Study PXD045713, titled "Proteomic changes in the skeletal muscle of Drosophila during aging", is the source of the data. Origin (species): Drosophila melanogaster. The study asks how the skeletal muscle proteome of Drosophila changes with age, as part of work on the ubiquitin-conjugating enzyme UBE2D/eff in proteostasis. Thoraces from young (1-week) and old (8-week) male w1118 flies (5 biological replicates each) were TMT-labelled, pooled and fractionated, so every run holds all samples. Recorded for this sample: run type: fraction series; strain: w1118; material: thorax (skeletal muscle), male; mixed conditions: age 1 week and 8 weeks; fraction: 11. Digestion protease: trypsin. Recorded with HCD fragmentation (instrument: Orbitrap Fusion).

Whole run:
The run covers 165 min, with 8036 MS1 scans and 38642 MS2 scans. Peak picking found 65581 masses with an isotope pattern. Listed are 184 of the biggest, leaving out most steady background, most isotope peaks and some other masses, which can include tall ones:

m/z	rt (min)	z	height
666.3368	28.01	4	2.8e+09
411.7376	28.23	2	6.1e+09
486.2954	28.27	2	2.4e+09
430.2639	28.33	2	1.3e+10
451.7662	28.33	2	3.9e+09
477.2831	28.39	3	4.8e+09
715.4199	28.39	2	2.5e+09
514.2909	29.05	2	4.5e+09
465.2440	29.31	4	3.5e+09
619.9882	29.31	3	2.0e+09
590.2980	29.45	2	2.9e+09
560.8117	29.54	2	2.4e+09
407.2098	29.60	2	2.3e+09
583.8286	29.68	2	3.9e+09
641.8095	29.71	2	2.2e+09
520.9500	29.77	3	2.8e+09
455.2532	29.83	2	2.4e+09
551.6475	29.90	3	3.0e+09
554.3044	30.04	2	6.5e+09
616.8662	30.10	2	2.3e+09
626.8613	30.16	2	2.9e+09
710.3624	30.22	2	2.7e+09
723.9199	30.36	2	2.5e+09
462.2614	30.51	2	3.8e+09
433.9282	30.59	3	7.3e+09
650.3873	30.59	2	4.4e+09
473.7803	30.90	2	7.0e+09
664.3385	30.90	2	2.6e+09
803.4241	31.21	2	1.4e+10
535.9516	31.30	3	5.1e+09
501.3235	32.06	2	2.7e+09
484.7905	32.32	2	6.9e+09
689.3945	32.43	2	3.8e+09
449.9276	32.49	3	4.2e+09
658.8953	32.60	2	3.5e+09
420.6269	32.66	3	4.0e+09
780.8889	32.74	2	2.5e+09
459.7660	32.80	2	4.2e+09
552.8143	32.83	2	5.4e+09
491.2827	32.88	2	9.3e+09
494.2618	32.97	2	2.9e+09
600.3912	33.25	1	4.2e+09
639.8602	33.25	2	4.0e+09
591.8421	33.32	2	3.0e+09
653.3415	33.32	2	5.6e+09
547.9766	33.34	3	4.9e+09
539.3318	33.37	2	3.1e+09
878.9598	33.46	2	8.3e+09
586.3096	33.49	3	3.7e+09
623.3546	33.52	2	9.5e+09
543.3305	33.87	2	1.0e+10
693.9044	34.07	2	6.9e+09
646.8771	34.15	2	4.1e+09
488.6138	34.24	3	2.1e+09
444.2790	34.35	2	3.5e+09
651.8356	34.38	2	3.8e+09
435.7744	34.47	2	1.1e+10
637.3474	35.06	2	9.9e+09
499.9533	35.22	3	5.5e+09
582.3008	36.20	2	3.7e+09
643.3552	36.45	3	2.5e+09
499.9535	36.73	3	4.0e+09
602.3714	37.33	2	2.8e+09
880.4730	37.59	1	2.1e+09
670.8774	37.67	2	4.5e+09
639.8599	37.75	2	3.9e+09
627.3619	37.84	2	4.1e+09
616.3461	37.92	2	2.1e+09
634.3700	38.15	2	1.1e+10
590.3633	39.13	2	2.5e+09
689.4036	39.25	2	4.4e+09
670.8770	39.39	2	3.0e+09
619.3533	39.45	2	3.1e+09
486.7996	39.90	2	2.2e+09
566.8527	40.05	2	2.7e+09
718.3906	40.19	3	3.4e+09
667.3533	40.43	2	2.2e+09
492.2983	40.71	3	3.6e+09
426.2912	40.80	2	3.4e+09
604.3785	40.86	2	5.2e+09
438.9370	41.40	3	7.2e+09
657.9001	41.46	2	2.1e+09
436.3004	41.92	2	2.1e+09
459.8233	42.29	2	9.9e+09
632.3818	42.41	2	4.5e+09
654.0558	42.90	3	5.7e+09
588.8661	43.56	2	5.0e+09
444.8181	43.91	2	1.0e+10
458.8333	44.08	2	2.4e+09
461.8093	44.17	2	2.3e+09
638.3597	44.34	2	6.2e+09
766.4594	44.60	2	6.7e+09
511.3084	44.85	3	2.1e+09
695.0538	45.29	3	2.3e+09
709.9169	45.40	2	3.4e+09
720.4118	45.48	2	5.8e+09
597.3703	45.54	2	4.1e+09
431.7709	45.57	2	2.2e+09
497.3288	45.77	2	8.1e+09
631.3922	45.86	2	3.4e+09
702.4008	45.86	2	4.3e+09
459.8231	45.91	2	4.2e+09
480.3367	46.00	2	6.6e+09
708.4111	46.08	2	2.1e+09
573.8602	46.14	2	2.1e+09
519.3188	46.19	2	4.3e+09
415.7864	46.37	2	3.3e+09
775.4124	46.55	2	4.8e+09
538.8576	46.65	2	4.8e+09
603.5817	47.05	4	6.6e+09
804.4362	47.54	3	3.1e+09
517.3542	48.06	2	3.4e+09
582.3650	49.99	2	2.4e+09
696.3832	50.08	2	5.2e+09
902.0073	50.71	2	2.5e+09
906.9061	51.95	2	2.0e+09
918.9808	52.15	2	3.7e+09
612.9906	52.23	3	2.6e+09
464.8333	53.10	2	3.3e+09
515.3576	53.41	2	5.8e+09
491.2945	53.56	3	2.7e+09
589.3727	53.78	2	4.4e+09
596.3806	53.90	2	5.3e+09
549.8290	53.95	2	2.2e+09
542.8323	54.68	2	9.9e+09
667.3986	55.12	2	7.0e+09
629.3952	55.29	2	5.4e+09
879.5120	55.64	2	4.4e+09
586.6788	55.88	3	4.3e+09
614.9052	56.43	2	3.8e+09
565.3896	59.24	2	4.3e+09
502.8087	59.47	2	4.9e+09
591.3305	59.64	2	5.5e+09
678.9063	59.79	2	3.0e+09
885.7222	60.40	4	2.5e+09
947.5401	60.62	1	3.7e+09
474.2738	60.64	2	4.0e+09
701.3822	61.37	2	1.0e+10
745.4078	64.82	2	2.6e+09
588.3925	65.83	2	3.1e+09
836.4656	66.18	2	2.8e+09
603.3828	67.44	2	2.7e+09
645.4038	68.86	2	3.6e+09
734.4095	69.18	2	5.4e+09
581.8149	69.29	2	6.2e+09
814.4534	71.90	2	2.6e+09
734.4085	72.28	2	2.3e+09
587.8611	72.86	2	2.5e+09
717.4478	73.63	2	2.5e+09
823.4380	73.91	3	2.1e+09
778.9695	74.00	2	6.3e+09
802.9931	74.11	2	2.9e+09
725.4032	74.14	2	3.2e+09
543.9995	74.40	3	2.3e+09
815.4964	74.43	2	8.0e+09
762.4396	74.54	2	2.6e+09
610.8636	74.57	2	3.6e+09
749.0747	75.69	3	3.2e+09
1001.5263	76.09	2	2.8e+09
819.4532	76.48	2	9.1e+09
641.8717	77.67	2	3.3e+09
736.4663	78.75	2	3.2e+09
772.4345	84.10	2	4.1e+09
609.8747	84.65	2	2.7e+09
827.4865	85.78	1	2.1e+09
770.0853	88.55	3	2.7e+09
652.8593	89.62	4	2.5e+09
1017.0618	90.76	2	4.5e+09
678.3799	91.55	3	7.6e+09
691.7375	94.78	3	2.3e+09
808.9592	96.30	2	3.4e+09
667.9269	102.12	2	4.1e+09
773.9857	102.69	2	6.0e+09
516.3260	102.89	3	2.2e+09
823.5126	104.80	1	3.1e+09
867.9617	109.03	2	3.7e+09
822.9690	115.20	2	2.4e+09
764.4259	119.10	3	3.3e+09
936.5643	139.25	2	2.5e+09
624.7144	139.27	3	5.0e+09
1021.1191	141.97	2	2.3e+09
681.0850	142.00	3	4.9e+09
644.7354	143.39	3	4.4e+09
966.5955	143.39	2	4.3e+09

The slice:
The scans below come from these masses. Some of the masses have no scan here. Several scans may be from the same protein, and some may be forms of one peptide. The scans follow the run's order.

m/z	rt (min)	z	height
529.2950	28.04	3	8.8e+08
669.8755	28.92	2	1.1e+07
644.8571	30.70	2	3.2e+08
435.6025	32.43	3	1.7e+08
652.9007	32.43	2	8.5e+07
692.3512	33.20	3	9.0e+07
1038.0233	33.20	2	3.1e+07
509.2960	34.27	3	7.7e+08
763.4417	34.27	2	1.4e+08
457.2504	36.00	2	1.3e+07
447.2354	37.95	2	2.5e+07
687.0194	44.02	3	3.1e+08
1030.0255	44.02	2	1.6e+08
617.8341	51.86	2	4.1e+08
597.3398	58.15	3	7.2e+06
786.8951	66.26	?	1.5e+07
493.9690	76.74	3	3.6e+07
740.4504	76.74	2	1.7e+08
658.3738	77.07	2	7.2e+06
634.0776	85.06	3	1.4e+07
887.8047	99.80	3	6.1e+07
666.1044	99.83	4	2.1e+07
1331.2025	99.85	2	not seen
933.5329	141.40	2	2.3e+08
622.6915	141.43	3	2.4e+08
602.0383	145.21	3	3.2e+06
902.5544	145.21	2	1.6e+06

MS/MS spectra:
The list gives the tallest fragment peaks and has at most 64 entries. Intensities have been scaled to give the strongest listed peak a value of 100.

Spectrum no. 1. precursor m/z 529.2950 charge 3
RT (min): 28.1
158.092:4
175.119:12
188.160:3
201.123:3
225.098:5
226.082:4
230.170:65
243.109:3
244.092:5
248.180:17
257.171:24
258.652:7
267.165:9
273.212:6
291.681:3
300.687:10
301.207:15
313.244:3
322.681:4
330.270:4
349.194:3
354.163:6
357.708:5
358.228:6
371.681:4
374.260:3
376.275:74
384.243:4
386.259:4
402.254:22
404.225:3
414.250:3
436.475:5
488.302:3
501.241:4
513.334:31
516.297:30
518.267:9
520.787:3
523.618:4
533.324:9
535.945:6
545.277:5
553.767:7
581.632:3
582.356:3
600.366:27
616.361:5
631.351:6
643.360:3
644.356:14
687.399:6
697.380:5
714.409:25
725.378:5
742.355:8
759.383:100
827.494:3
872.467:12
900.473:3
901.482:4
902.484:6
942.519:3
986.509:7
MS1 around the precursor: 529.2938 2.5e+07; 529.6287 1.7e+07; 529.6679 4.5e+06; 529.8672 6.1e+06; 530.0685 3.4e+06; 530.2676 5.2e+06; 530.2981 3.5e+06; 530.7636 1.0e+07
Possible identities:
#1 [TMT6plex]-ATNQDINSHK[TMT6plex]: very strong
Source protein: Muscle-specific protein 300 kDa (Msp300, M9MRD1)
Labelled peaks: 225.098 is internal SH, 230.170 is cleaved tag, 243.109 is internal NQ, 244.092 is internal QD, 257.171 is y2^2+, 273.212 is a1, 291.681 is y3-H2O^2+, 300.687 is y3^2+, 301.207 is b1, 349.194 is y4-NH3^2+, 357.708 is y4^2+, 374.260 is a2, 376.275 is y1, 384.243 is b2-H2O, 402.254 is b2, 414.250 is y5^2+, 488.302 is a3, 513.334 is y2, 516.297 is b3, 523.618 is parent-NH3^3+, 582.356 is y3-H2O, 600.366 is y3, 616.361 is a4, 644.356 is b4, 697.380 is y4-NH3, 714.409 is y4, 742.355 is b5-NH3, 759.383 is b5, 827.494 is y5, 872.467 is b6, 942.519 is y6, 986.509 is b7

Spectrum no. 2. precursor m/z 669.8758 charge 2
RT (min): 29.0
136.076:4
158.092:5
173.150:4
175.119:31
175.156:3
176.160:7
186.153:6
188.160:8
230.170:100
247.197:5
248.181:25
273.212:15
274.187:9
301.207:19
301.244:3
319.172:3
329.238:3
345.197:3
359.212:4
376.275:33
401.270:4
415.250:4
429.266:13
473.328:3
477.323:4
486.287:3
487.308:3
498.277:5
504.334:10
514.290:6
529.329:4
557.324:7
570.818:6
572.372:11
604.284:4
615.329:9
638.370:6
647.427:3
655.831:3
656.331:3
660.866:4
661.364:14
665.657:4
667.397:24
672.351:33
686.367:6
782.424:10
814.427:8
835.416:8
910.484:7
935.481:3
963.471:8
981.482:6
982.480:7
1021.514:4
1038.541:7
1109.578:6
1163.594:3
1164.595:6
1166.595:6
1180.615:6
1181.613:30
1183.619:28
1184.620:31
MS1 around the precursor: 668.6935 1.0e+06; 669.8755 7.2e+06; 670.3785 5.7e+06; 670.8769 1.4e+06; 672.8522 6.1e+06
Possible identities:
#1 [TMT6plex]-AQQDYQK[TMT6plex]: very strong
Source protein: Muscle-specific protein 300 kDa (Msp300, M9MRD1)
Labelled peaks: 136.076 is Imm-Y, 230.170 is cleaved tag, 273.212 is a1, 301.207 is b1, 376.275 is y1, 401.270 is a2, 429.266 is b2, 487.308 is y2-NH3, 504.334 is y2, 529.329 is a3, 557.324 is b3, 660.866 is parent-H2O^2+, 661.364 is parent-NH3^2+, 667.397 is y3, 672.351 is b4, 782.424 is y4, 835.416 is b5, 910.484 is y5, 935.481 is a6, 963.471 is b6, 1021.514 is y6-NH3, 1038.541 is y6

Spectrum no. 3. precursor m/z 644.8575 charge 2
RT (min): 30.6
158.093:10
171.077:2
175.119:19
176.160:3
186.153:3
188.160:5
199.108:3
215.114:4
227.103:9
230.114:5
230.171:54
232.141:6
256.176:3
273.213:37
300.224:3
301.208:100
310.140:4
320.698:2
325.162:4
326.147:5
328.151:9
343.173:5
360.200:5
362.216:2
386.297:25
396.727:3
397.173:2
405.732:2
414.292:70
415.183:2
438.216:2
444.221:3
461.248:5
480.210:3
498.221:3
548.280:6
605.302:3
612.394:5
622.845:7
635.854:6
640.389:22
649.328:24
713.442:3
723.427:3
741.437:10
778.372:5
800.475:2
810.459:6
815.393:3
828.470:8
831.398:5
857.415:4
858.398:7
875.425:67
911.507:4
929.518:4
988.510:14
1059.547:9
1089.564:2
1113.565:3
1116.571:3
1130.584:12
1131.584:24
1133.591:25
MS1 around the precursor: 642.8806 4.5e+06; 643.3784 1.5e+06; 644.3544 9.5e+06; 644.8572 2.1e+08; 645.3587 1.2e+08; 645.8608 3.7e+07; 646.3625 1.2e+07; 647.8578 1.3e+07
Possible identities:
#1 [TMT6plex]-ALPETSTQGR: very strong
Source protein: Muscle-specific protein 300 kDa (Msp300, M9MRD1)
Labelled peaks: 158.093 is y1-NH3, 175.119 is y1, 199.108 is internal PE-CO, 215.114 is y2-NH3, 227.103 is internal PE, 230.114 is internal TQ, 230.171 is cleaved tag, 232.141 is y2, 273.213 is a1, 301.208 is b1, 310.140 is internal PET-H2O, 328.151 is internal PET, 343.173 is y3-NH3, 360.200 is y3, 386.297 is a2, 414.292 is b2, 415.183 is internal PETS, 438.216 is y8^2+, 444.221 is y4-NH3, 461.248 is y4, 548.280 is y5, 612.394 is a4, 635.854 is parent-H2O^2+, 640.389 is b4, 649.328 is y6, 713.442 is a5, 723.427 is b5-H2O, 741.437 is b5, 778.372 is y7, 800.475 is a6, 810.459 is b6-H2O, 828.470 is b6, 857.415 is y8-H2O, 858.398 is y8-NH3, 875.425 is y8, 911.507 is b7-H2O, 929.518 is b7, 988.510 is y9

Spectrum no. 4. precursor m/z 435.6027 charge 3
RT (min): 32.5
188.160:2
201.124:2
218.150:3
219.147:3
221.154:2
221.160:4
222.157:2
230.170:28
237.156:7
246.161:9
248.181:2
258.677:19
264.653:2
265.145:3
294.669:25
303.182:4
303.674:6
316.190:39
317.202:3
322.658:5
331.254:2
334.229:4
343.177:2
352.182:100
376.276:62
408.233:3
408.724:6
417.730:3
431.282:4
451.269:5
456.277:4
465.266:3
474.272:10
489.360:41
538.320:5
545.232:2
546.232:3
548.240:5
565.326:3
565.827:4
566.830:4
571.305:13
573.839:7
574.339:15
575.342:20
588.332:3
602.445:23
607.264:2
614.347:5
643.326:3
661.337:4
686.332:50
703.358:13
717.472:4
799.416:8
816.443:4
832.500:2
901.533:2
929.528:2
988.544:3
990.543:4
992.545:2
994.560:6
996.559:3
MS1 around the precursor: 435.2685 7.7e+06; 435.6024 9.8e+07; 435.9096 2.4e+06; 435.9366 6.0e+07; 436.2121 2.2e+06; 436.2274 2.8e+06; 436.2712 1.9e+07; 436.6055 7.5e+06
Possible identities:
#1 [TMT6plex]-SRDDIIK[TMT6plex]: weak
#2 [TMT6plex]-SRDDLLK[TMT6plex]: weak
The sequence fits with Ile and with Leu.
Source protein: Muscle-specific protein 300 kDa (Msp300, M9MRD1)
Labelled peaks for the first candidate: 230.170 is cleaved tag, 237.156 is b2^2+, 294.669 is b3^2+, 317.202 is b1, 343.177 is b4-H2O^2+, 352.182 is b4^2+, 376.276 is y1, 408.724 is b5^2+, 456.277 is b2-NH3, 465.266 is b6^2+, 489.360 is y2, 571.305 is b3-NH3, 588.332 is b3, 602.445 is y3, 686.332 is b4-NH3, 703.358 is b4, 717.472 is y4, 799.416 is b5-NH3, 816.443 is b5, 832.500 is y5, 901.533 is a6, 929.528 is b6

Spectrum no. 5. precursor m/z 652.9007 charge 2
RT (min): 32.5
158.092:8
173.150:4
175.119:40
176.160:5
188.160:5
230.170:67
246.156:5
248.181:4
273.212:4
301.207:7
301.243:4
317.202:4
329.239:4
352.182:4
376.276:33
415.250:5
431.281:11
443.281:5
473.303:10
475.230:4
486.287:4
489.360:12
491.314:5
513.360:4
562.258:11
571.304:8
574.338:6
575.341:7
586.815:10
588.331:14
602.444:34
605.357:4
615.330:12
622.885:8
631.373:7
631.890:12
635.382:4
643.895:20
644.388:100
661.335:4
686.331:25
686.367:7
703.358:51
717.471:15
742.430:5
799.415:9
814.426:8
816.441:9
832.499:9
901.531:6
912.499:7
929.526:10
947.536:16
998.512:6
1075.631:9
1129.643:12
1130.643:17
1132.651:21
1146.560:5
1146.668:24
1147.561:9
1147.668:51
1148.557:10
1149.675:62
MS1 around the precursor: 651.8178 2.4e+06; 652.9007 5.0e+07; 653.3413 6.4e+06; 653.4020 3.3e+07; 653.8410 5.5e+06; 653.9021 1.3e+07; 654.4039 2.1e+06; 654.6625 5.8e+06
Possible identities:
#1 [TMT6plex]-SRDDIIK[TMT6plex]: weak
#2 [TMT6plex]-SRDDLLK[TMT6plex]: weak
The sequence fits with Ile and with Leu.
Source protein: Muscle-specific protein 300 kDa (Msp300, M9MRD1)
Labelled peaks for the first candidate: 230.170 is cleaved tag, 317.202 is b1, 352.182 is b4^2+, 376.276 is y1, 473.303 is b2, 486.287 is y6-NH3^2+, 489.360 is y2, 571.304 is b3-NH3, 588.331 is b3, 602.444 is y3, 643.895 is parent-H2O^2+, 644.388 is parent-NH3^2+, 686.331 is b4-NH3, 703.358 is b4, 717.471 is y4, 799.415 is b5-NH3, 816.441 is b5, 832.499 is y5, 901.531 is a6, 912.499 is b6-NH3, 929.526 is b6

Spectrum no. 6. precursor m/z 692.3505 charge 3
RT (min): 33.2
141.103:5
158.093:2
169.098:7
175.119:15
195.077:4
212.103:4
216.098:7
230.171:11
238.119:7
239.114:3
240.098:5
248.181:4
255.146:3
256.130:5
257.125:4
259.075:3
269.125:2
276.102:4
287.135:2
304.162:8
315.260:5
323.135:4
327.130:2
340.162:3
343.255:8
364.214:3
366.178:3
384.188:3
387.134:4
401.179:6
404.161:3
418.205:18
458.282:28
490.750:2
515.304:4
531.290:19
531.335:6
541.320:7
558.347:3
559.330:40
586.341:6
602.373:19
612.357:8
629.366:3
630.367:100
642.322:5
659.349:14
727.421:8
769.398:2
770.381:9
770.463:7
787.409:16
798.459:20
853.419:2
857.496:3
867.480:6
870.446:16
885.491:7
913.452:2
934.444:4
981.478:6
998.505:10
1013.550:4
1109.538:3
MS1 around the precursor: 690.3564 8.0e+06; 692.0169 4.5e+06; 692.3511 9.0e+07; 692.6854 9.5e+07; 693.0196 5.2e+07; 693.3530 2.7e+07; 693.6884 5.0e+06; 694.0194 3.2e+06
Possible identities:
#1 [TMT6plex]-IDTAPASQQM[Oxidation]QQLNER: very strong
Source protein: Muscle-specific protein 300 kDa (Msp300, M9MRD1)
Labelled peaks: 141.103 is internal AP-CO, 158.093 is y1-NH3, 169.098 is internal AP, 175.119 is y1, 216.098 is internal SQ, 230.171 is cleaved tag, 238.119 is internal PAS-H2O, 256.130 is internal PAS, 257.125 is internal QQ, 276.102 is internal QM[Oxidation], 287.135 is y2-NH3, 304.162 is y2, 315.260 is a1, 343.255 is b1, 384.188 is internal PASQ, 401.179 is y3-NH3, 404.161 is internal QQM[Oxidation], 418.205 is y3, 458.282 is b2, 531.290 is y4, 531.335 is a3, 541.320 is b3-H2O, 559.330 is b3, 602.373 is a4, 612.357 is b4-H2O, 630.367 is b4, 642.322 is y5-NH3, 659.349 is y5, 727.421 is b5, 769.398 is y6-H2O, 770.381 is y6-NH3, 770.463 is a6, 787.409 is y6, 798.459 is b6, 857.496 is a7, 867.480 is b7-H2O, 870.446 is y7-CH4SO, 885.491 is b7, 934.444 is y7, 998.505 is y8-CH4SO, 1013.550 is b8

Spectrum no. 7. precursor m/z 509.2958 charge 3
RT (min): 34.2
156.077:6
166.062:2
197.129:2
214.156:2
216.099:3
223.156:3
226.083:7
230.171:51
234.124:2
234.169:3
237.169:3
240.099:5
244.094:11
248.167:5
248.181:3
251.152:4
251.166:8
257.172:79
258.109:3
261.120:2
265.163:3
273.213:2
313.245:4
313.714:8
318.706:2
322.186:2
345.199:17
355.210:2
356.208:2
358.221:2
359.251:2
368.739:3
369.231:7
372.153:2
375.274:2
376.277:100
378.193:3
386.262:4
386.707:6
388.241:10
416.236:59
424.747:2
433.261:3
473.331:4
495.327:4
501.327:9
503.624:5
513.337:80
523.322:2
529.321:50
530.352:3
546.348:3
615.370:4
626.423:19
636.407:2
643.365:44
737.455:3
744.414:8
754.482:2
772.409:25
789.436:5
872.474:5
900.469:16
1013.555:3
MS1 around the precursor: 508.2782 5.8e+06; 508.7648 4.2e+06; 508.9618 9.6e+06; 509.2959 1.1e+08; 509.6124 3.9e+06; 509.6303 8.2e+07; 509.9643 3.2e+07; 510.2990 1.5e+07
Possible identities:
#1 [TMT6plex]-DAINEQLHK[TMT6plex]: very strong
Source protein: Muscle-specific protein 300 kDa (Msp300, M9MRD1)
Labelled peaks: 216.099 is internal NE-CO, 223.156 is internal LH-CO, 226.083 is internal NE-H2O, 230.171 is cleaved tag, 240.099 is internal EQ-H2O, 244.094 is internal NE, 251.152 is internal LH, 257.172 is y2^2+, 258.109 is internal EQ, 313.714 is y3^2+, 345.199 is b1, 359.251 is y1-NH3, 369.231 is y4-NH3^2+, 372.153 is internal NEQ, 376.277 is y1, 388.241 is a2, 416.236 is b2, 433.261 is y5-H2O^2+, 495.327 is y2-H2O, 501.327 is a3, 503.624 is parent-NH3^3+, 513.337 is y2, 529.321 is b3, 615.370 is a4, 626.423 is y3, 643.365 is b4, 737.455 is y4-NH3, 744.414 is a5, 754.482 is y4, 772.409 is b5, 872.474 is a6, 900.469 is b6, 1013.555 is b7

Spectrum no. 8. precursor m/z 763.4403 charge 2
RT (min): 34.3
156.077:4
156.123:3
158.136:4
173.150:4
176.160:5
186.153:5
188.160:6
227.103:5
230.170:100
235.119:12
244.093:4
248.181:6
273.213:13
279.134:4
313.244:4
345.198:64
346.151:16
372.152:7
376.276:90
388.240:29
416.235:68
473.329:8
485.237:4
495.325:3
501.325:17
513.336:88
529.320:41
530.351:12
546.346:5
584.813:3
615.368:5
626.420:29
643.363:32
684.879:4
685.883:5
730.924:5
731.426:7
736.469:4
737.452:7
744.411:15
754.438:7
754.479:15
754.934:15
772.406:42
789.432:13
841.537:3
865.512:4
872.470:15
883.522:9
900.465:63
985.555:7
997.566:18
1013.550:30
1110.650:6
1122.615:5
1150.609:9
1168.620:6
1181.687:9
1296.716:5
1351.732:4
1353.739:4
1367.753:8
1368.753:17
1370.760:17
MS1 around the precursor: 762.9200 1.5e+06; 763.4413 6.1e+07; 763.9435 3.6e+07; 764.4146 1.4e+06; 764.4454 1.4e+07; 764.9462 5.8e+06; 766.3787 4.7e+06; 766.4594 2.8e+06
Same neutral mass as scan 7, in a different charge state and at about the same time. Shared peaks include scan 7's b4, b5, b6, b7, y1, y2, y3 and y4.
Possible identities:
#1 [TMT6plex]-DAINEQLHK[TMT6plex]: very strong
Source protein: Muscle-specific protein 300 kDa (Msp300, M9MRD1)
Labelled peaks: 230.170 is cleaved tag, 244.093 is internal NE, 345.198 is b1, 372.152 is internal NEQ, 376.276 is y1, 388.240 is a2, 416.235 is b2, 485.237 is internal INEQ, 495.325 is y2-H2O, 501.325 is a3, 513.336 is y2, 529.320 is b3, 615.368 is a4, 626.420 is y3, 643.363 is b4, 736.469 is y4-H2O, 737.452 is y4-NH3, 744.411 is a5, 754.438 is parent-H2O^2+, 754.479 is y4, 754.934 is parent-NH3^2+, 772.406 is b5, 865.512 is y5-H2O, 872.470 is a6, 883.522 is y5, 900.465 is b6, 985.555 is a7, 997.566 is y6, 1013.550 is b7, 1110.650 is y7, 1122.615 is a8, 1150.609 is b8, 1181.687 is y8

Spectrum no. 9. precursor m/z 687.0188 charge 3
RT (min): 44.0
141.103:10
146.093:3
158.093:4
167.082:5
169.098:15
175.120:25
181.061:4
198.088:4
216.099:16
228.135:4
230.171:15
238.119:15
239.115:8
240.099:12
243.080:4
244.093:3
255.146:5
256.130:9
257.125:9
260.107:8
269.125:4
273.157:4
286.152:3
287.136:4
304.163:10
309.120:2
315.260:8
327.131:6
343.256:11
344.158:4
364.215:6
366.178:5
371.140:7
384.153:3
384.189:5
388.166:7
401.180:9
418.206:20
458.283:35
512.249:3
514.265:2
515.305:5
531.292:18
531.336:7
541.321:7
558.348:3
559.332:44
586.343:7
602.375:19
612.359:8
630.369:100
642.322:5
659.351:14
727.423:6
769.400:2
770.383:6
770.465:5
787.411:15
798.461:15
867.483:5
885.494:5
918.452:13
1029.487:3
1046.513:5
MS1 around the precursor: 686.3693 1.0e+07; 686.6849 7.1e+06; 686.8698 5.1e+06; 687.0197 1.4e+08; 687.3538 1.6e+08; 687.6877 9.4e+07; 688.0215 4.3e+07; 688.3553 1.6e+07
Against scan 6, this peptide measures about 16.00 Da lighter. Recurring here: that scan's b6, b7, y1, y2, y3, y4, y5 and y6. Moved by the same mass: scan 6's y7 to 918.452.
Possible identities:
#1 [TMT6plex]-IDTAPASQQMQQLNER: very strong
Source protein: Muscle-specific protein 300 kDa (Msp300, M9MRD1)
Labelled peaks: 141.103 is internal AP-CO, 158.093 is y1-NH3, 169.098 is internal AP, 175.120 is y1, 198.088 is internal SQ-H2O, 216.099 is internal SQ, 228.135 is internal LN, 230.171 is cleaved tag, 238.119 is internal PAS-H2O, 244.093 is internal NE, 256.130 is internal PAS, 257.125 is internal QQ, 260.107 is internal QM, 286.152 is y2-H2O, 287.136 is y2-NH3, 304.163 is y2, 315.260 is a1, 343.256 is b1, 344.158 is internal SQQ, 384.189 is internal PASQ, 388.166 is internal QQM, 401.180 is y3-NH3, 418.206 is y3, 458.283 is b2, 512.249 is internal PASQQ, 514.265 is y4-NH3, 531.292 is y4, 531.336 is a3, 541.321 is b3-H2O, 559.332 is b3, 602.375 is a4, 612.359 is b4-H2O, 630.369 is b4, 642.322 is y5-NH3, 659.351 is y5, 727.423 is b5, 769.400 is y6-H2O, 770.383 is y6-NH3, 770.465 is a6, 787.411 is y6, 798.461 is b6, 867.483 is b7-H2O, 885.494 is b7, 918.452 is y7, 1029.487 is y8-NH3, 1046.513 is y8

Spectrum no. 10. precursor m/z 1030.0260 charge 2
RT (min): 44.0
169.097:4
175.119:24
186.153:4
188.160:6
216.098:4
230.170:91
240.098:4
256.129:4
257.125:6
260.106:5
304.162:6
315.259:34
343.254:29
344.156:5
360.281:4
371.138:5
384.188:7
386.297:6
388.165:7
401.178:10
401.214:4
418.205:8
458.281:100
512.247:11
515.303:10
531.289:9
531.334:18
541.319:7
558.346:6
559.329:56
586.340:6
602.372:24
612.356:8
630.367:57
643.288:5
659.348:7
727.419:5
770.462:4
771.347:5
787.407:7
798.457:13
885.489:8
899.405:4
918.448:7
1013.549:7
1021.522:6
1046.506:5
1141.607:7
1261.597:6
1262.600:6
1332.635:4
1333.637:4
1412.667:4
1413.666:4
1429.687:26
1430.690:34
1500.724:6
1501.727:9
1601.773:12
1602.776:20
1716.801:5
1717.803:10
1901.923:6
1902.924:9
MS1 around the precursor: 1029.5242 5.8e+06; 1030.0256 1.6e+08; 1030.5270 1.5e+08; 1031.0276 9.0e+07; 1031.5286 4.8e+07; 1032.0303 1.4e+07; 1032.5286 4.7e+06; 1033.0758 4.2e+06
Same neutral mass as scan 9, at another charge and at about the same time. The peaks in common include that scan's y1, y2, y3, y4, y5, y6, y7 and y8.
Possible identities:
#1 [TMT6plex]-IDTAPASQQMQQLNER: very strong
Source protein: Muscle-specific protein 300 kDa (Msp300, M9MRD1)
Labelled peaks: 169.097 is internal AP, 175.119 is y1, 216.098 is internal SQ, 230.170 is cleaved tag, 256.129 is internal PAS, 257.125 is internal QQ, 260.106 is internal QM, 304.162 is y2, 315.259 is a1, 343.254 is b1, 344.156 is internal SQQ, 384.188 is internal PASQ, 388.165 is internal QQM, 401.178 is y3-NH3, 418.205 is y3, 458.281 is b2, 512.247 is internal PASQQ, 531.289 is y4, 531.334 is a3, 541.319 is b3-H2O, 559.329 is b3, 602.372 is a4, 612.356 is b4-H2O, 630.367 is b4, 643.288 is internal PASQQM, 659.348 is y5, 727.419 is b5, 770.462 is a6, 787.407 is y6, 798.457 is b6, 885.489 is b7, 918.448 is y7, 1013.549 is b8, 1021.522 is parent-NH3^2+, 1046.506 is y8, 1141.607 is b9, 1261.597 is y10, 1262.600 is y10 isotope, 1332.635 is y11, 1333.637 is y11 isotope, 1412.667 is y12-NH3, 1413.666 is y12-NH3 isotope, 1429.687 is y12, 1430.690 is y12 isotope, 1500.724 is y13, 1501.727 is y13 isotope, 1601.773 is y14, 1602.776 is y14 isotope, 1716.801 is y15, 1717.803 is y15 isotope

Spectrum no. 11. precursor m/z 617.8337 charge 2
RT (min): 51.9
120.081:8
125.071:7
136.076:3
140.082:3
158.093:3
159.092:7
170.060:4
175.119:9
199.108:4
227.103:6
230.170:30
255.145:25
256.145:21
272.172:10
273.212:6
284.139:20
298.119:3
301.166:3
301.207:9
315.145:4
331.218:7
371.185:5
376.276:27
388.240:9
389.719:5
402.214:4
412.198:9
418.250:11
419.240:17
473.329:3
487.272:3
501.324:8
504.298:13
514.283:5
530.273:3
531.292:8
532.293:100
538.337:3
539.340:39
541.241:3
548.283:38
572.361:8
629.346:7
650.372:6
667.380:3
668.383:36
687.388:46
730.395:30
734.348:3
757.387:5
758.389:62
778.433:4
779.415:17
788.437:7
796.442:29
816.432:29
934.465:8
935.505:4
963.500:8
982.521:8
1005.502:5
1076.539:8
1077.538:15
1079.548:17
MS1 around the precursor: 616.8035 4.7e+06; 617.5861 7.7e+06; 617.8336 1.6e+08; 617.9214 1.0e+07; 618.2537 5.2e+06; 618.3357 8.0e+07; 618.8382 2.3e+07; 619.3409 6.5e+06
Possible identities:
#1 [TMT6plex]-ASLADEFPR: very strong
Source protein: Muscle-specific protein 300 kDa (Msp300, M9MRD1)
Labelled peaks: 120.081 is Imm-F, 158.093 is y1-NH3, 175.119 is y1, 230.170 is cleaved tag, 255.145 is y2-NH3, 272.172 is y2, 273.212 is a1, 301.207 is b1, 388.240 is b2, 402.214 is y3-NH3, 419.240 is y3, 473.329 is a3, 501.324 is b3, 530.273 is y4-H2O, 548.283 is y4, 572.361 is b4, 687.388 is b5, 734.348 is y6, 788.437 is a6, 816.432 is b6, 934.465 is y8, 935.505 is a7, 963.500 is b7

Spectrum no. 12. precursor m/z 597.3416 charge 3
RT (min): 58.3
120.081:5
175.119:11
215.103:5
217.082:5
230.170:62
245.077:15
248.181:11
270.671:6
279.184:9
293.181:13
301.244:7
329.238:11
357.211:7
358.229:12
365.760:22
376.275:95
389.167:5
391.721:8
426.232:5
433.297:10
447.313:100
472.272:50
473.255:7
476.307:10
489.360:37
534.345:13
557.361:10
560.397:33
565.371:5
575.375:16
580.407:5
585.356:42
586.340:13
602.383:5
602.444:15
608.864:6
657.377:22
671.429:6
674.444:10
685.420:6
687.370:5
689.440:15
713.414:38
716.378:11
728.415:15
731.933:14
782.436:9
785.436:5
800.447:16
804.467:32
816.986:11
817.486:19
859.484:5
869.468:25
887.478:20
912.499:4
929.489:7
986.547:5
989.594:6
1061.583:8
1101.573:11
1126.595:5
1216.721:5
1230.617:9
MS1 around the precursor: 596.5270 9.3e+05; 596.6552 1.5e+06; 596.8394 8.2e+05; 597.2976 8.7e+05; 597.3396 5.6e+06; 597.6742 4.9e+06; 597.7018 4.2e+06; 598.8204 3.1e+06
Possible identities:
#1 [TMT6plex]-QNLQSSVDELAK[TMT6plex]: very strong
Source protein: Muscle-specific protein 300 kDa (Msp300, M9MRD1)
Labelled peaks: 215.103 is internal VD, 217.082 is internal DE-CO, 230.170 is cleaved tag, 245.077 is internal DE, 358.229 is b1, 376.275 is y1, 389.167 is internal SSVD, 447.313 is y2, 472.272 is b2, 557.361 is a3, 560.397 is y3, 585.356 is b3, 671.429 is y4-H2O, 685.420 is a4, 689.440 is y4, 713.414 is b4, 782.436 is b5-H2O, 800.447 is b5, 804.467 is y5, 859.484 is a6, 869.468 is b6-H2O, 887.478 is b6, 986.547 is b7, 1101.573 is b8, 1230.617 is b9

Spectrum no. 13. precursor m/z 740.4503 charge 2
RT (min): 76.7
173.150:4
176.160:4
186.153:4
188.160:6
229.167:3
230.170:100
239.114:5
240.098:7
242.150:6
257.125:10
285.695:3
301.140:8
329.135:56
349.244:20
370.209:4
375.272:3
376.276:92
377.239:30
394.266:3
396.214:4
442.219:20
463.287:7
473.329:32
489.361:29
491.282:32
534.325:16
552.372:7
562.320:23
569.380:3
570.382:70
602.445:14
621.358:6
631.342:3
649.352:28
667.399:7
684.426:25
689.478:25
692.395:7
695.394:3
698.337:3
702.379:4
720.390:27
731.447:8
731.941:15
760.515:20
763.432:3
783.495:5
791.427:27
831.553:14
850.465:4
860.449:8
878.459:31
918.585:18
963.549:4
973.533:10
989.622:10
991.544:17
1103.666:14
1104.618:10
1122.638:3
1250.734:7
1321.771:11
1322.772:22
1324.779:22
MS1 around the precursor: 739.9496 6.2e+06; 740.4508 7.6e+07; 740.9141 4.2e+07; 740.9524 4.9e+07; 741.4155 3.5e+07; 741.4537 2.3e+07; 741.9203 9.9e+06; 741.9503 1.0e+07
Possible identities:
#1 [TMT6plex]-FNASAASLLK[TMT6plex]: very strong
Source protein: Muscle-specific protein 300 kDa (Msp300, M9MRD1)
Labelled peaks: 230.170 is cleaved tag, 349.244 is a1, 376.276 is y1, 377.239 is b1, 463.287 is a2, 489.361 is y2, 491.282 is b2, 534.325 is a3, 562.320 is b3, 602.445 is y3, 621.358 is a4, 631.342 is b4-H2O, 649.352 is b4, 689.478 is y4, 692.395 is a5, 702.379 is b5-H2O, 720.390 is b5, 731.447 is parent-H2O^2+, 731.941 is parent-NH3^2+, 760.515 is y5, 763.432 is a6, 791.427 is b6, 831.553 is y6, 850.465 is a7, 860.449 is b7-H2O, 878.459 is b7, 918.585 is y7, 963.549 is a8, 973.533 is b8-H2O, 989.622 is y8, 991.544 is b8, 1103.666 is y9, 1104.618 is b9

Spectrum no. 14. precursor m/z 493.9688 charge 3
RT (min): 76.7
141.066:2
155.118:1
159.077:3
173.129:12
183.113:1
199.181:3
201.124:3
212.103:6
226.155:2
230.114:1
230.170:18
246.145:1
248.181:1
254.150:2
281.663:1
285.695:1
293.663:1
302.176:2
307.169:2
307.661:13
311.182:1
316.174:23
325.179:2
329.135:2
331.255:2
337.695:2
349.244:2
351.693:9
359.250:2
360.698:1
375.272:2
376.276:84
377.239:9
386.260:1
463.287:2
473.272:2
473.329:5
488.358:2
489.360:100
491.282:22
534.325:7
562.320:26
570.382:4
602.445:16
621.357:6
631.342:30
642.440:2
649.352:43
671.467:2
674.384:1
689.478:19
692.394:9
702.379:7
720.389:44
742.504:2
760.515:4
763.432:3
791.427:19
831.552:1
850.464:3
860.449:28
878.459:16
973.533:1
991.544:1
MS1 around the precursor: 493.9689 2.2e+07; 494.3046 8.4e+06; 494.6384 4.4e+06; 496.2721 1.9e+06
Same neutral mass as scan 13, in a different charge state and at about the same time. Recurring here: scan 13's b7, b8, y1, y2, y3, y4, y5 and y6.
Possible identities:
#1 [TMT6plex]-FNASAASLLK[TMT6plex]: very strong
Source protein: Muscle-specific protein 300 kDa (Msp300, M9MRD1)
Labelled peaks: 141.066 is internal AS-H2O, 159.077 is internal AS, 173.129 is internal SL-CO, 183.113 is internal SL-H2O, 201.124 is internal SL, 212.103 is internal ASA-H2O, 230.114 is internal ASA, 230.170 is cleaved tag, 349.244 is a1, 359.250 is y1-NH3, 376.276 is y1, 377.239 is b1, 463.287 is a2, 473.272 is b2-H2O, 489.360 is y2, 491.282 is b2, 534.325 is a3, 562.320 is b3, 602.445 is y3, 621.357 is a4, 631.342 is b4-H2O, 649.352 is b4, 671.467 is y4-H2O, 689.478 is y4, 692.394 is a5, 702.379 is b5-H2O, 720.389 is b5, 742.504 is y5-H2O, 760.515 is y5, 763.432 is a6, 791.427 is b6, 831.552 is y6, 850.464 is a7, 860.449 is b7-H2O, 878.459 is b7, 973.533 is b8-H2O, 991.544 is b8

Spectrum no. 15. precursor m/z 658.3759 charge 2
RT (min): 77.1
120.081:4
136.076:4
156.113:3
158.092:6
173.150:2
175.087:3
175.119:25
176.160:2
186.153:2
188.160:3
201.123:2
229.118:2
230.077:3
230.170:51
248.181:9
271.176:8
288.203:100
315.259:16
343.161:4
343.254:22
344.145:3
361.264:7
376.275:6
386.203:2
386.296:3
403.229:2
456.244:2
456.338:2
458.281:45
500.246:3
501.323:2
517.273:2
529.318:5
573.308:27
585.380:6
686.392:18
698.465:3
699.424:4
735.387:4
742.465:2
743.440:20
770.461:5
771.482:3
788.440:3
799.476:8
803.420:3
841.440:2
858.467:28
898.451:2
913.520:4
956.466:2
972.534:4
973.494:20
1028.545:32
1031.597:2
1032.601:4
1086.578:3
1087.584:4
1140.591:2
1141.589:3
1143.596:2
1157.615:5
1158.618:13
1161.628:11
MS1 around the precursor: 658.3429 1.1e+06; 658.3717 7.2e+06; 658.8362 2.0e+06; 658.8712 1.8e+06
Possible identities:
#1 [TMT6plex]-IDDLINDLR: very strong
Source protein: Muscle-specific protein 300 kDa (Msp300, M9MRD1)
Labelled peaks: 158.092 is y1-NH3, 175.119 is y1, 201.123 is internal DL-CO, 229.118 is internal DL, 230.077 is internal ND, 230.170 is cleaved tag, 271.176 is y2-NH3, 288.203 is y2, 315.259 is a1, 343.161 is internal IND, 343.254 is b1, 344.145 is internal DDL, 386.203 is y3-NH3, 403.229 is y3, 456.244 is internal DLIN, 458.281 is b2, 500.246 is y4-NH3, 517.273 is y4, 573.308 is b3, 686.392 is b4, 743.440 is y6, 771.482 is a5, 799.476 is b5, 841.440 is y7-NH3, 858.467 is y7, 913.520 is b6, 956.466 is y8-NH3, 973.494 is y8, 1028.545 is b7

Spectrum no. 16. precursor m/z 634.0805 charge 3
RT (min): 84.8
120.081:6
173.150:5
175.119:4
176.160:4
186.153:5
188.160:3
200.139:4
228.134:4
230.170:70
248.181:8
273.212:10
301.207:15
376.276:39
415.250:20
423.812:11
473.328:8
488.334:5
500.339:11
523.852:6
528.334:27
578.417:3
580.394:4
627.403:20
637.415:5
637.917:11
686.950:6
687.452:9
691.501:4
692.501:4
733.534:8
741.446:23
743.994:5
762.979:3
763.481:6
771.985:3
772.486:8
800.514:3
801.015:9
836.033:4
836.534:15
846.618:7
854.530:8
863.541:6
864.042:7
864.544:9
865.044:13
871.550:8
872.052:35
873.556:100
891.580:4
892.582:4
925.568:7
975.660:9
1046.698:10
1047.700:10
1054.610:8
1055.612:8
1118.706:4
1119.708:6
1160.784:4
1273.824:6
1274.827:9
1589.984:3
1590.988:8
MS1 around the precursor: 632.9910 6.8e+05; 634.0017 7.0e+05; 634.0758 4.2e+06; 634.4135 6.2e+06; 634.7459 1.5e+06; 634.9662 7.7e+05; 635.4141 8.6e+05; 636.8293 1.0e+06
Possible identities:
#1 [TMT6plex]-ANLVNLAELK[TMT6plex]K[TMT6plex]: very strong
Source protein: Muscle-specific protein 300 kDa (Msp300, M9MRD1)
Labelled peaks: 200.139 is internal NL-CO, 228.134 is internal NL, 230.170 is cleaved tag, 273.212 is a1, 301.207 is b1, 376.276 is y1, 415.250 is b2, 423.812 is y3^2+, 488.334 is y4^2+, 500.339 is a3, 523.852 is y5^2+, 528.334 is b3, 580.394 is y6^2+, 627.403 is b4, 637.415 is y7^2+, 686.950 is y8^2+, 687.452 is y8^2+ isotope, 733.534 is y2, 741.446 is b5, 762.979 is b10^2+, 763.481 is b10^2+ isotope, 800.514 is y10^2+, 846.618 is y3, 854.530 is b6, 925.568 is b7, 975.660 is y4, 1046.698 is y5, 1047.700 is y5 isotope, 1054.610 is b8, 1055.612 is b8 isotope, 1273.824 is y7, 1274.827 is y7 isotope

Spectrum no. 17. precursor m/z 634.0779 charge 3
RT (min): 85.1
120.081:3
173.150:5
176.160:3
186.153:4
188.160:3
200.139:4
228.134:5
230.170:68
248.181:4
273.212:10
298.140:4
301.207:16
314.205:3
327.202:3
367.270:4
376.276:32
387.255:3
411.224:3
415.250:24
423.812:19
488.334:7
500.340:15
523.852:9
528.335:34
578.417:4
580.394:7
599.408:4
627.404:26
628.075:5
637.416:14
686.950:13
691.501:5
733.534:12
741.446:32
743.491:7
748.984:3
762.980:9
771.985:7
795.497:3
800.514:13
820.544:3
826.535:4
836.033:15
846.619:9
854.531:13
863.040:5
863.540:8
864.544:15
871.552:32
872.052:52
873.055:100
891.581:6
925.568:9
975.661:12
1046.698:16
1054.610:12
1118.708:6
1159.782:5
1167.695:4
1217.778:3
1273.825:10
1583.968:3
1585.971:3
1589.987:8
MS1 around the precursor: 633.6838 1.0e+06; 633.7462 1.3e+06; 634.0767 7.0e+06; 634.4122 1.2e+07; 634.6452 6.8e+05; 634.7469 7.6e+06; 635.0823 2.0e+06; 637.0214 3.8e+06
Same precursor as scan 16 and at about the same time. Shared peaks include that scan's y4^2+, y5, y5^2+, y6^2+, y7, y7^2+, y8^2+ and y10^2+.
Possible identities:
#1 [TMT6plex]-ANLVNLAELK[TMT6plex]K[TMT6plex]: very strong
Source protein: Muscle-specific protein 300 kDa (Msp300, M9MRD1)
Labelled peaks: 200.139 is internal NL-CO, 228.134 is internal NL, 230.170 is cleaved tag, 273.212 is a1, 301.207 is b1, 327.202 is internal NLV, 367.270 is y2^2+, 376.276 is y1, 387.255 is a2, 415.250 is b2, 423.812 is y3^2+, 488.334 is y4^2+, 500.340 is a3, 523.852 is y5^2+, 528.335 is b3, 580.394 is y6^2+, 599.408 is a4, 627.404 is b4, 628.075 is parent-H2O^3+, 637.416 is y7^2+, 686.950 is y8^2+, 733.534 is y2, 741.446 is b5, 743.491 is y9^2+, 762.980 is b10^2+, 800.514 is y10^2+, 826.535 is a6, 846.619 is y3, 854.531 is b6, 925.568 is b7, 975.661 is y4, 1046.698 is y5, 1054.610 is b8, 1159.782 is y6, 1167.695 is b9, 1273.825 is y7

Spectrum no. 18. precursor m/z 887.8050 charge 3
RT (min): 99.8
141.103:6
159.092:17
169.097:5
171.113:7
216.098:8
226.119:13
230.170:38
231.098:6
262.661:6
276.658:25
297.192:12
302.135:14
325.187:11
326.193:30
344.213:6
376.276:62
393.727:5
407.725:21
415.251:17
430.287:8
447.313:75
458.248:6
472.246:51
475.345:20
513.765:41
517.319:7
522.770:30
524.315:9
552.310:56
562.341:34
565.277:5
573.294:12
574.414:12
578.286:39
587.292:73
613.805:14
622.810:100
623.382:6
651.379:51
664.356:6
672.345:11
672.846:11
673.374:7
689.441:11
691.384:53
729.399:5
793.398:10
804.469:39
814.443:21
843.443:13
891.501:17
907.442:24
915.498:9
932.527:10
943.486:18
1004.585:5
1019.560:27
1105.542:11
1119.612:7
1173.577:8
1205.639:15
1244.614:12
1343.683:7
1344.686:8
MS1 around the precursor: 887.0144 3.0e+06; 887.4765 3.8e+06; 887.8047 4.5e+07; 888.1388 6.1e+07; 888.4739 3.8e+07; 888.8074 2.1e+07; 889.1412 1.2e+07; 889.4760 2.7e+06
Possible identities:
#1 [TMT6plex]-NAHVYETEAVIWSQIEDAK[TMT6plex]: very strong
Source protein: Muscle-specific protein 300 kDa (Msp300, M9MRD1)
Labelled peaks: 159.092 is Imm-W, 171.113 is internal AV, 216.098 is internal SQ, 230.170 is cleaved tag, 231.098 is internal ET, 276.658 is b3^2+, 302.135 is internal TEA, 326.193 is b4^2+, 344.213 is b1, 376.276 is y1, 407.725 is b5^2+, 415.251 is b2, 430.287 is y2-NH3, 447.313 is y2, 472.246 is b6^2+, 513.765 is b7-H2O^2+, 522.770 is b7^2+, 524.315 is a3, 552.310 is b3, 562.341 is y3, 578.286 is b8-H2O^2+, 587.292 is b8^2+, 613.805 is b9-H2O^2+, 622.810 is b9^2+, 623.382 is a4, 651.379 is b4, 672.345 is b10^2+, 672.846 is b10^2+ isotope, 673.374 is y4-H2O, 691.384 is y4, 804.469 is y5, 814.443 is b5, 915.498 is y6-NH3, 932.527 is y6, 943.486 is b6, 1019.560 is y7, 1173.577 is b8, 1205.639 is y8, 1244.614 is b9, 1343.683 is b10, 1344.686 is b10 isotope
Likely co-fragmented peptide: [TMT6plex]-TVSM[Oxidation]ENPTPAGVIDISDDVVK[TMT6plex], 3+, precursor 887.81. Ions: 475.345 is y2, 517.319 is b3, 574.414 is y3, 664.356 is b4, 689.441 is y4, 793.398 is b5, 891.501 is y6, 907.442 is b6, 1004.585 is y7, 1105.542 is b8, 1119.612 is y8

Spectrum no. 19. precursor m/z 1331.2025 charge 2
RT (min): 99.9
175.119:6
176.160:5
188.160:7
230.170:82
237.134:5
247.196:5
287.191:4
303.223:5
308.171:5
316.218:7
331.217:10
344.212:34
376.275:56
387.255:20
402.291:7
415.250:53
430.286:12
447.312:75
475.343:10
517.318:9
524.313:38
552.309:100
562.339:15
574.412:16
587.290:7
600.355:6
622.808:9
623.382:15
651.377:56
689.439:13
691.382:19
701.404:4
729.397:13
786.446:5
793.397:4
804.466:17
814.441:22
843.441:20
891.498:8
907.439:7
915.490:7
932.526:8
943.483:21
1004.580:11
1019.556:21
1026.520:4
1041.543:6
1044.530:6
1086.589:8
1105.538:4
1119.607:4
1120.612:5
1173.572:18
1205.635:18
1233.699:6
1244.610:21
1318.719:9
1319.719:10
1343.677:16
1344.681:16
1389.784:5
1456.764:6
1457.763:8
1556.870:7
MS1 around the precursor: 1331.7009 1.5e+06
Same neutral mass as scan 18, in a different charge state and at about the same time. The peaks in common include that scan's y1, y2, y3, y4, y5, y6, y7 and y8.
Possible identities:
#1 [TMT6plex]-NAHVYETEAVIWSQIEDAK[TMT6plex]: very strong
Source protein: Muscle-specific protein 300 kDa (Msp300, M9MRD1)
Labelled peaks: 230.170 is cleaved tag, 237.134 is internal HV, 308.171 is internal AHV, 316.218 is a1, 344.212 is b1, 376.275 is y1, 387.255 is a2, 415.250 is b2, 430.286 is y2-NH3, 447.312 is y2, 524.313 is a3, 552.309 is b3, 562.339 is y3, 622.808 is b9^2+, 623.382 is a4, 651.377 is b4, 691.382 is y4, 786.446 is a5, 804.466 is y5, 814.441 is b5, 915.490 is y6-NH3, 932.526 is y6, 943.483 is b6, 1019.556 is y7, 1026.520 is b7-H2O, 1044.530 is b7, 1173.572 is b8, 1205.635 is y8, 1244.610 is b9, 1318.719 is y9, 1319.719 is y9 isotope, 1343.677 is b10, 1344.681 is b10 isotope, 1456.764 is b11, 1457.763 is b11 isotope

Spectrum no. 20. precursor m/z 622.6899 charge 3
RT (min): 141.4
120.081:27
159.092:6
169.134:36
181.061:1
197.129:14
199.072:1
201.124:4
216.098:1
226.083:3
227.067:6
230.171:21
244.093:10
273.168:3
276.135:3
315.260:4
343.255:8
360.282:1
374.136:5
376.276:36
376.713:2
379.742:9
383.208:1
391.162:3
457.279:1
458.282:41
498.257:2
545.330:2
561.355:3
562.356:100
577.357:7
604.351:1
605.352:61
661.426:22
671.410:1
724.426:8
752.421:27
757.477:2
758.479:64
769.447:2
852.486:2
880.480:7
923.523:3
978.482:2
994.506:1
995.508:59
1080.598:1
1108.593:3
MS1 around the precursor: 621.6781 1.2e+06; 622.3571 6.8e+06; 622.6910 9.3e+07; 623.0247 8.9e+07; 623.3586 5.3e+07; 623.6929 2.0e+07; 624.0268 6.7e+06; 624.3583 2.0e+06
Possible identities:
#1 [TMT6plex]-LDFFQDIPVWK[TMT6plex]: very strong
Source protein: Muscle-specific protein 300 kDa (Msp300, M9MRD1)
Labelled peaks: 120.081 is Imm-F, 159.092 is Imm-W, 169.134 is internal PV-CO, 197.129 is internal PV, 216.098 is internal QD-CO, 230.171 is cleaved tag, 244.093 is internal QD, 273.168 is y2-NH3^2+, 276.135 is internal FQ, 315.260 is a1, 343.255 is b1, 376.276 is y1, 379.742 is y4^2+, 383.208 is internal PVW, 391.162 is internal FQD, 458.282 is b2, 545.330 is y2-NH3, 562.356 is y2, 577.357 is a3, 605.352 is b3, 661.426 is y3, 724.426 is a4, 752.421 is b4, 758.479 is y4, 852.486 is a5, 880.480 is b5, 978.482 is b6-NH3, 995.508 is b6, 1080.598 is a7, 1108.593 is b7

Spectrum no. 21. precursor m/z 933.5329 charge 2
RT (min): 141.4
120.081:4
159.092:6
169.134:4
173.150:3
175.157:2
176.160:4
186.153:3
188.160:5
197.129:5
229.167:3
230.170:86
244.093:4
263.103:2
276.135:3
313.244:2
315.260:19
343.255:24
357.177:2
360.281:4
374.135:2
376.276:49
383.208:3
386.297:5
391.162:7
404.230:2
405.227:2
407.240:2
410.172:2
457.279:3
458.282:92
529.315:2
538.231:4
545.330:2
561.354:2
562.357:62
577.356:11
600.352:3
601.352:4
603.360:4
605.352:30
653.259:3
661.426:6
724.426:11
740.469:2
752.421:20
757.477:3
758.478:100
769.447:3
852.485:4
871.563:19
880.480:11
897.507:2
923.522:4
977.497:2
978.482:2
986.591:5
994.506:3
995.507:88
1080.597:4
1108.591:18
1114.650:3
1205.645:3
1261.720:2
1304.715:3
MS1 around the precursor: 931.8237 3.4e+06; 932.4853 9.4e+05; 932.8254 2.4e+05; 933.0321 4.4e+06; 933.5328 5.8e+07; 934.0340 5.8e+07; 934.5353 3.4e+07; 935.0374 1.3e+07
Same neutral mass as scan 20, at another charge and at about the same time. Shared peaks include scan 20's b4, b5, b6, b7, y1, y2, y3 and y4.
Possible identities:
#1 [TMT6plex]-LDFFQDIPVWK[TMT6plex]: very strong
Source protein: Muscle-specific protein 300 kDa (Msp300, M9MRD1)
Labelled peaks: 120.081 is Imm-F, 159.092 is Imm-W, 169.134 is internal PV-CO, 197.129 is internal PV, 230.170 is cleaved tag, 244.093 is internal QD, 263.103 is internal DF, 276.135 is internal FQ, 315.260 is a1, 343.255 is b1, 357.177 is internal QDI, 376.276 is y1, 383.208 is internal PVW, 391.162 is internal FQD, 410.172 is internal DFF, 458.282 is b2, 538.231 is internal DFFQ, 545.330 is y2-NH3, 562.357 is y2, 577.356 is a3, 605.352 is b3, 661.426 is y3, 724.426 is a4, 740.469 is y4-H2O, 752.421 is b4, 758.478 is y4, 852.485 is a5, 871.563 is y5, 880.480 is b5, 977.497 is b6-H2O, 978.482 is b6-NH3, 986.591 is y6, 995.507 is b6, 1080.597 is a7, 1108.591 is b7, 1114.650 is y7, 1205.645 is b8, 1261.720 is y8, 1304.715 is b9

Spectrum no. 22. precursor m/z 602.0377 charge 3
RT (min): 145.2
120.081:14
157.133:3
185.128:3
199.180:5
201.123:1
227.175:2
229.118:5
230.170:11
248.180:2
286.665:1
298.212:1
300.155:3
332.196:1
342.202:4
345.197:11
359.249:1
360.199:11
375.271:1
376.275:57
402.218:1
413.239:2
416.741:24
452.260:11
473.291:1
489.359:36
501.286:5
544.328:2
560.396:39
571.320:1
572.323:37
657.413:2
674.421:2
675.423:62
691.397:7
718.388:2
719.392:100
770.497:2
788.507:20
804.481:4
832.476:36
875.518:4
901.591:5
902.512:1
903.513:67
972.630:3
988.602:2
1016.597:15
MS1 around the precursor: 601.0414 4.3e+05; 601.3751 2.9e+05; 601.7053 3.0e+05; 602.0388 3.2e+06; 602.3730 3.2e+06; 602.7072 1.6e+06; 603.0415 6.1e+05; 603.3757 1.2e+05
Possible identities:
#1 [TMT6plex]-DGVAFLALIDAIK[TMT6plex]: very strong
Source protein: Muscle-specific protein 300 kDa (Msp300, M9MRD1)
Labelled peaks: 120.081 is Imm-F, 157.133 is internal LA-CO, 185.128 is internal LA, 199.180 is internal LI-CO, 201.123 is internal ID-CO, 227.175 is internal LI, 229.118 is internal ID, 230.170 is cleaved tag, 298.212 is internal LAL, 300.155 is internal IDA, 332.196 is internal AFL, 342.202 is internal LID, 345.197 is b1, 359.249 is y1-NH3, 376.275 is y1, 402.218 is b2, 413.239 is internal ALID, 473.291 is a3, 489.359 is y2, 501.286 is b3, 544.328 is a4, 560.396 is y3, 572.323 is b4, 657.413 is y4-H2O, 675.423 is y4, 691.397 is a5, 719.392 is b5, 770.497 is y5-H2O, 788.507 is y5, 804.481 is a6, 832.476 is b6, 875.518 is a7, 901.591 is y6, 903.513 is b7, 972.630 is y7, 988.602 is a8, 1016.597 is b8

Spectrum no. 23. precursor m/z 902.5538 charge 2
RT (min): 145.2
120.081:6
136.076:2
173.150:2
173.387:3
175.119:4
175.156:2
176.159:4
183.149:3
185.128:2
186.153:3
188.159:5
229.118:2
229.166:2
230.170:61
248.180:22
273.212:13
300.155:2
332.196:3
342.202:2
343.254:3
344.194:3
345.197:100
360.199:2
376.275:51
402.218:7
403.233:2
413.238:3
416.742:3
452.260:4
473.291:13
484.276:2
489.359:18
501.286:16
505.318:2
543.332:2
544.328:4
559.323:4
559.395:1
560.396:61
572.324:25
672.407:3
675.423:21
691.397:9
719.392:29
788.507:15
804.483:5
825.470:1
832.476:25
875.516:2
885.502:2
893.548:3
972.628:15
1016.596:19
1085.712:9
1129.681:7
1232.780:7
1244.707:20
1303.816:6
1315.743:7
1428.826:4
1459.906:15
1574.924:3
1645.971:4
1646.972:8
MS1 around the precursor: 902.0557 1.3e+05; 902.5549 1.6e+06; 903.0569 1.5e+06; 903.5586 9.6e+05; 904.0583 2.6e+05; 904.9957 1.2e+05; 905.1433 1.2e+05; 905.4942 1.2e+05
Same neutral mass as scan 22, in a different charge state and at about the same time. The peaks in common include that scan's b6, b8, y1, y2, y3, y4, y5 and y7.
Possible identities:
#1 [TMT6plex]-DGVAFLALIDAIK[TMT6plex]: very strong
Source protein: Muscle-specific protein 300 kDa (Msp300, M9MRD1)
Labelled peaks: 120.081 is Imm-F, 185.128 is internal LA, 229.118 is internal ID, 230.170 is cleaved tag, 300.155 is internal IDA, 332.196 is internal AFL, 342.202 is internal LID, 345.197 is b1, 376.275 is y1, 402.218 is b2, 403.233 is internal AFLA, 413.238 is internal ALID, 473.291 is a3, 489.359 is y2, 501.286 is b3, 544.328 is a4, 560.396 is y3, 572.324 is b4, 675.423 is y4, 691.397 is a5, 719.392 is b5, 788.507 is y5, 804.483 is a6, 832.476 is b6, 885.502 is b7-H2O, 893.548 is parent-H2O^2+, 972.628 is y7, 1016.596 is b8, 1085.712 is y8, 1129.681 is b9, 1232.780 is y9, 1244.707 is b10, 1303.816 is y10, 1315.743 is b11, 1428.826 is b12, 1459.906 is y12

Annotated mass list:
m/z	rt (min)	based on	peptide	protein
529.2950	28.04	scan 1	[TMT6plex]-ATNQDINSHK[TMT6plex]	Msp300
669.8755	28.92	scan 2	[TMT6plex]-AQQDYQK[TMT6plex]	Msp300
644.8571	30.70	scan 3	[TMT6plex]-ALPETSTQGR	Msp300
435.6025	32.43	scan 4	[TMT6plex]-SRDDIIK[TMT6plex] (I or L uncertain)	Msp300
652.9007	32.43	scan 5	[TMT6plex]-SRDDIIK[TMT6plex] (I or L uncertain)	Msp300
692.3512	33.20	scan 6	[TMT6plex]-IDTAPASQQM[Oxidation]QQLNER	Msp300
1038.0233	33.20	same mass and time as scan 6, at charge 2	[TMT6plex]-IDTAPASQQM[Oxidation]QQLNER	Msp300
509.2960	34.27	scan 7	[TMT6plex]-DAINEQLHK[TMT6plex]	Msp300
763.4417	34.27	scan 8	[TMT6plex]-DAINEQLHK[TMT6plex]	Msp300
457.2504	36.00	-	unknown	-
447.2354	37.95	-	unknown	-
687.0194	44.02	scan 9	[TMT6plex]-IDTAPASQQMQQLNER	Msp300
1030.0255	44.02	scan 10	[TMT6plex]-IDTAPASQQMQQLNER	Msp300
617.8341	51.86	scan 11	[TMT6plex]-ASLADEFPR	Msp300
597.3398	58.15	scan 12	[TMT6plex]-QNLQSSVDELAK[TMT6plex]	Msp300
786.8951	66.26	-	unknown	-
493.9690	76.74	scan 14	[TMT6plex]-FNASAASLLK[TMT6plex]	Msp300
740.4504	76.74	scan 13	[TMT6plex]-FNASAASLLK[TMT6plex]	Msp300
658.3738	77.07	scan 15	[TMT6plex]-IDDLINDLR	Msp300
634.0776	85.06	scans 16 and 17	[TMT6plex]-ANLVNLAELK[TMT6plex]K[TMT6plex]	Msp300
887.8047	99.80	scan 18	[TMT6plex]-NAHVYETEAVIWSQIEDAK[TMT6plex]	Msp300
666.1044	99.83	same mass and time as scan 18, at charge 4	[TMT6plex]-NAHVYETEAVIWSQIEDAK[TMT6plex]	Msp300
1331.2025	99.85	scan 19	[TMT6plex]-NAHVYETEAVIWSQIEDAK[TMT6plex]	Msp300
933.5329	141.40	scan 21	[TMT6plex]-LDFFQDIPVWK[TMT6plex]	Msp300
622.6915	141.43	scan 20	[TMT6plex]-LDFFQDIPVWK[TMT6plex]	Msp300
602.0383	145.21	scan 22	[TMT6plex]-DGVAFLALIDAIK[TMT6plex]	Msp300
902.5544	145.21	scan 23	[TMT6plex]-DGVAFLALIDAIK[TMT6plex]	Msp300

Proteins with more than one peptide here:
- Scans 1, 2, 3, 4, 5, 6, 7, 8, 9, 10, 11, 12, 13, 14, 15, 16, 17, 18, 19, 20, 21, 22 and 23: 14 peptides of Muscle-specific protein 300 kDa (Msp300, M9MRD1). These scans cover residues 653-661, 808-831, 1224-1234, 1429-1437, 1472-1487, 2777-2795, 3654-3665, 4131-4140, 4219-4228, 4294-4300, 4531-4537, 4758-4766 and 5309-5318 of its 12345 residues.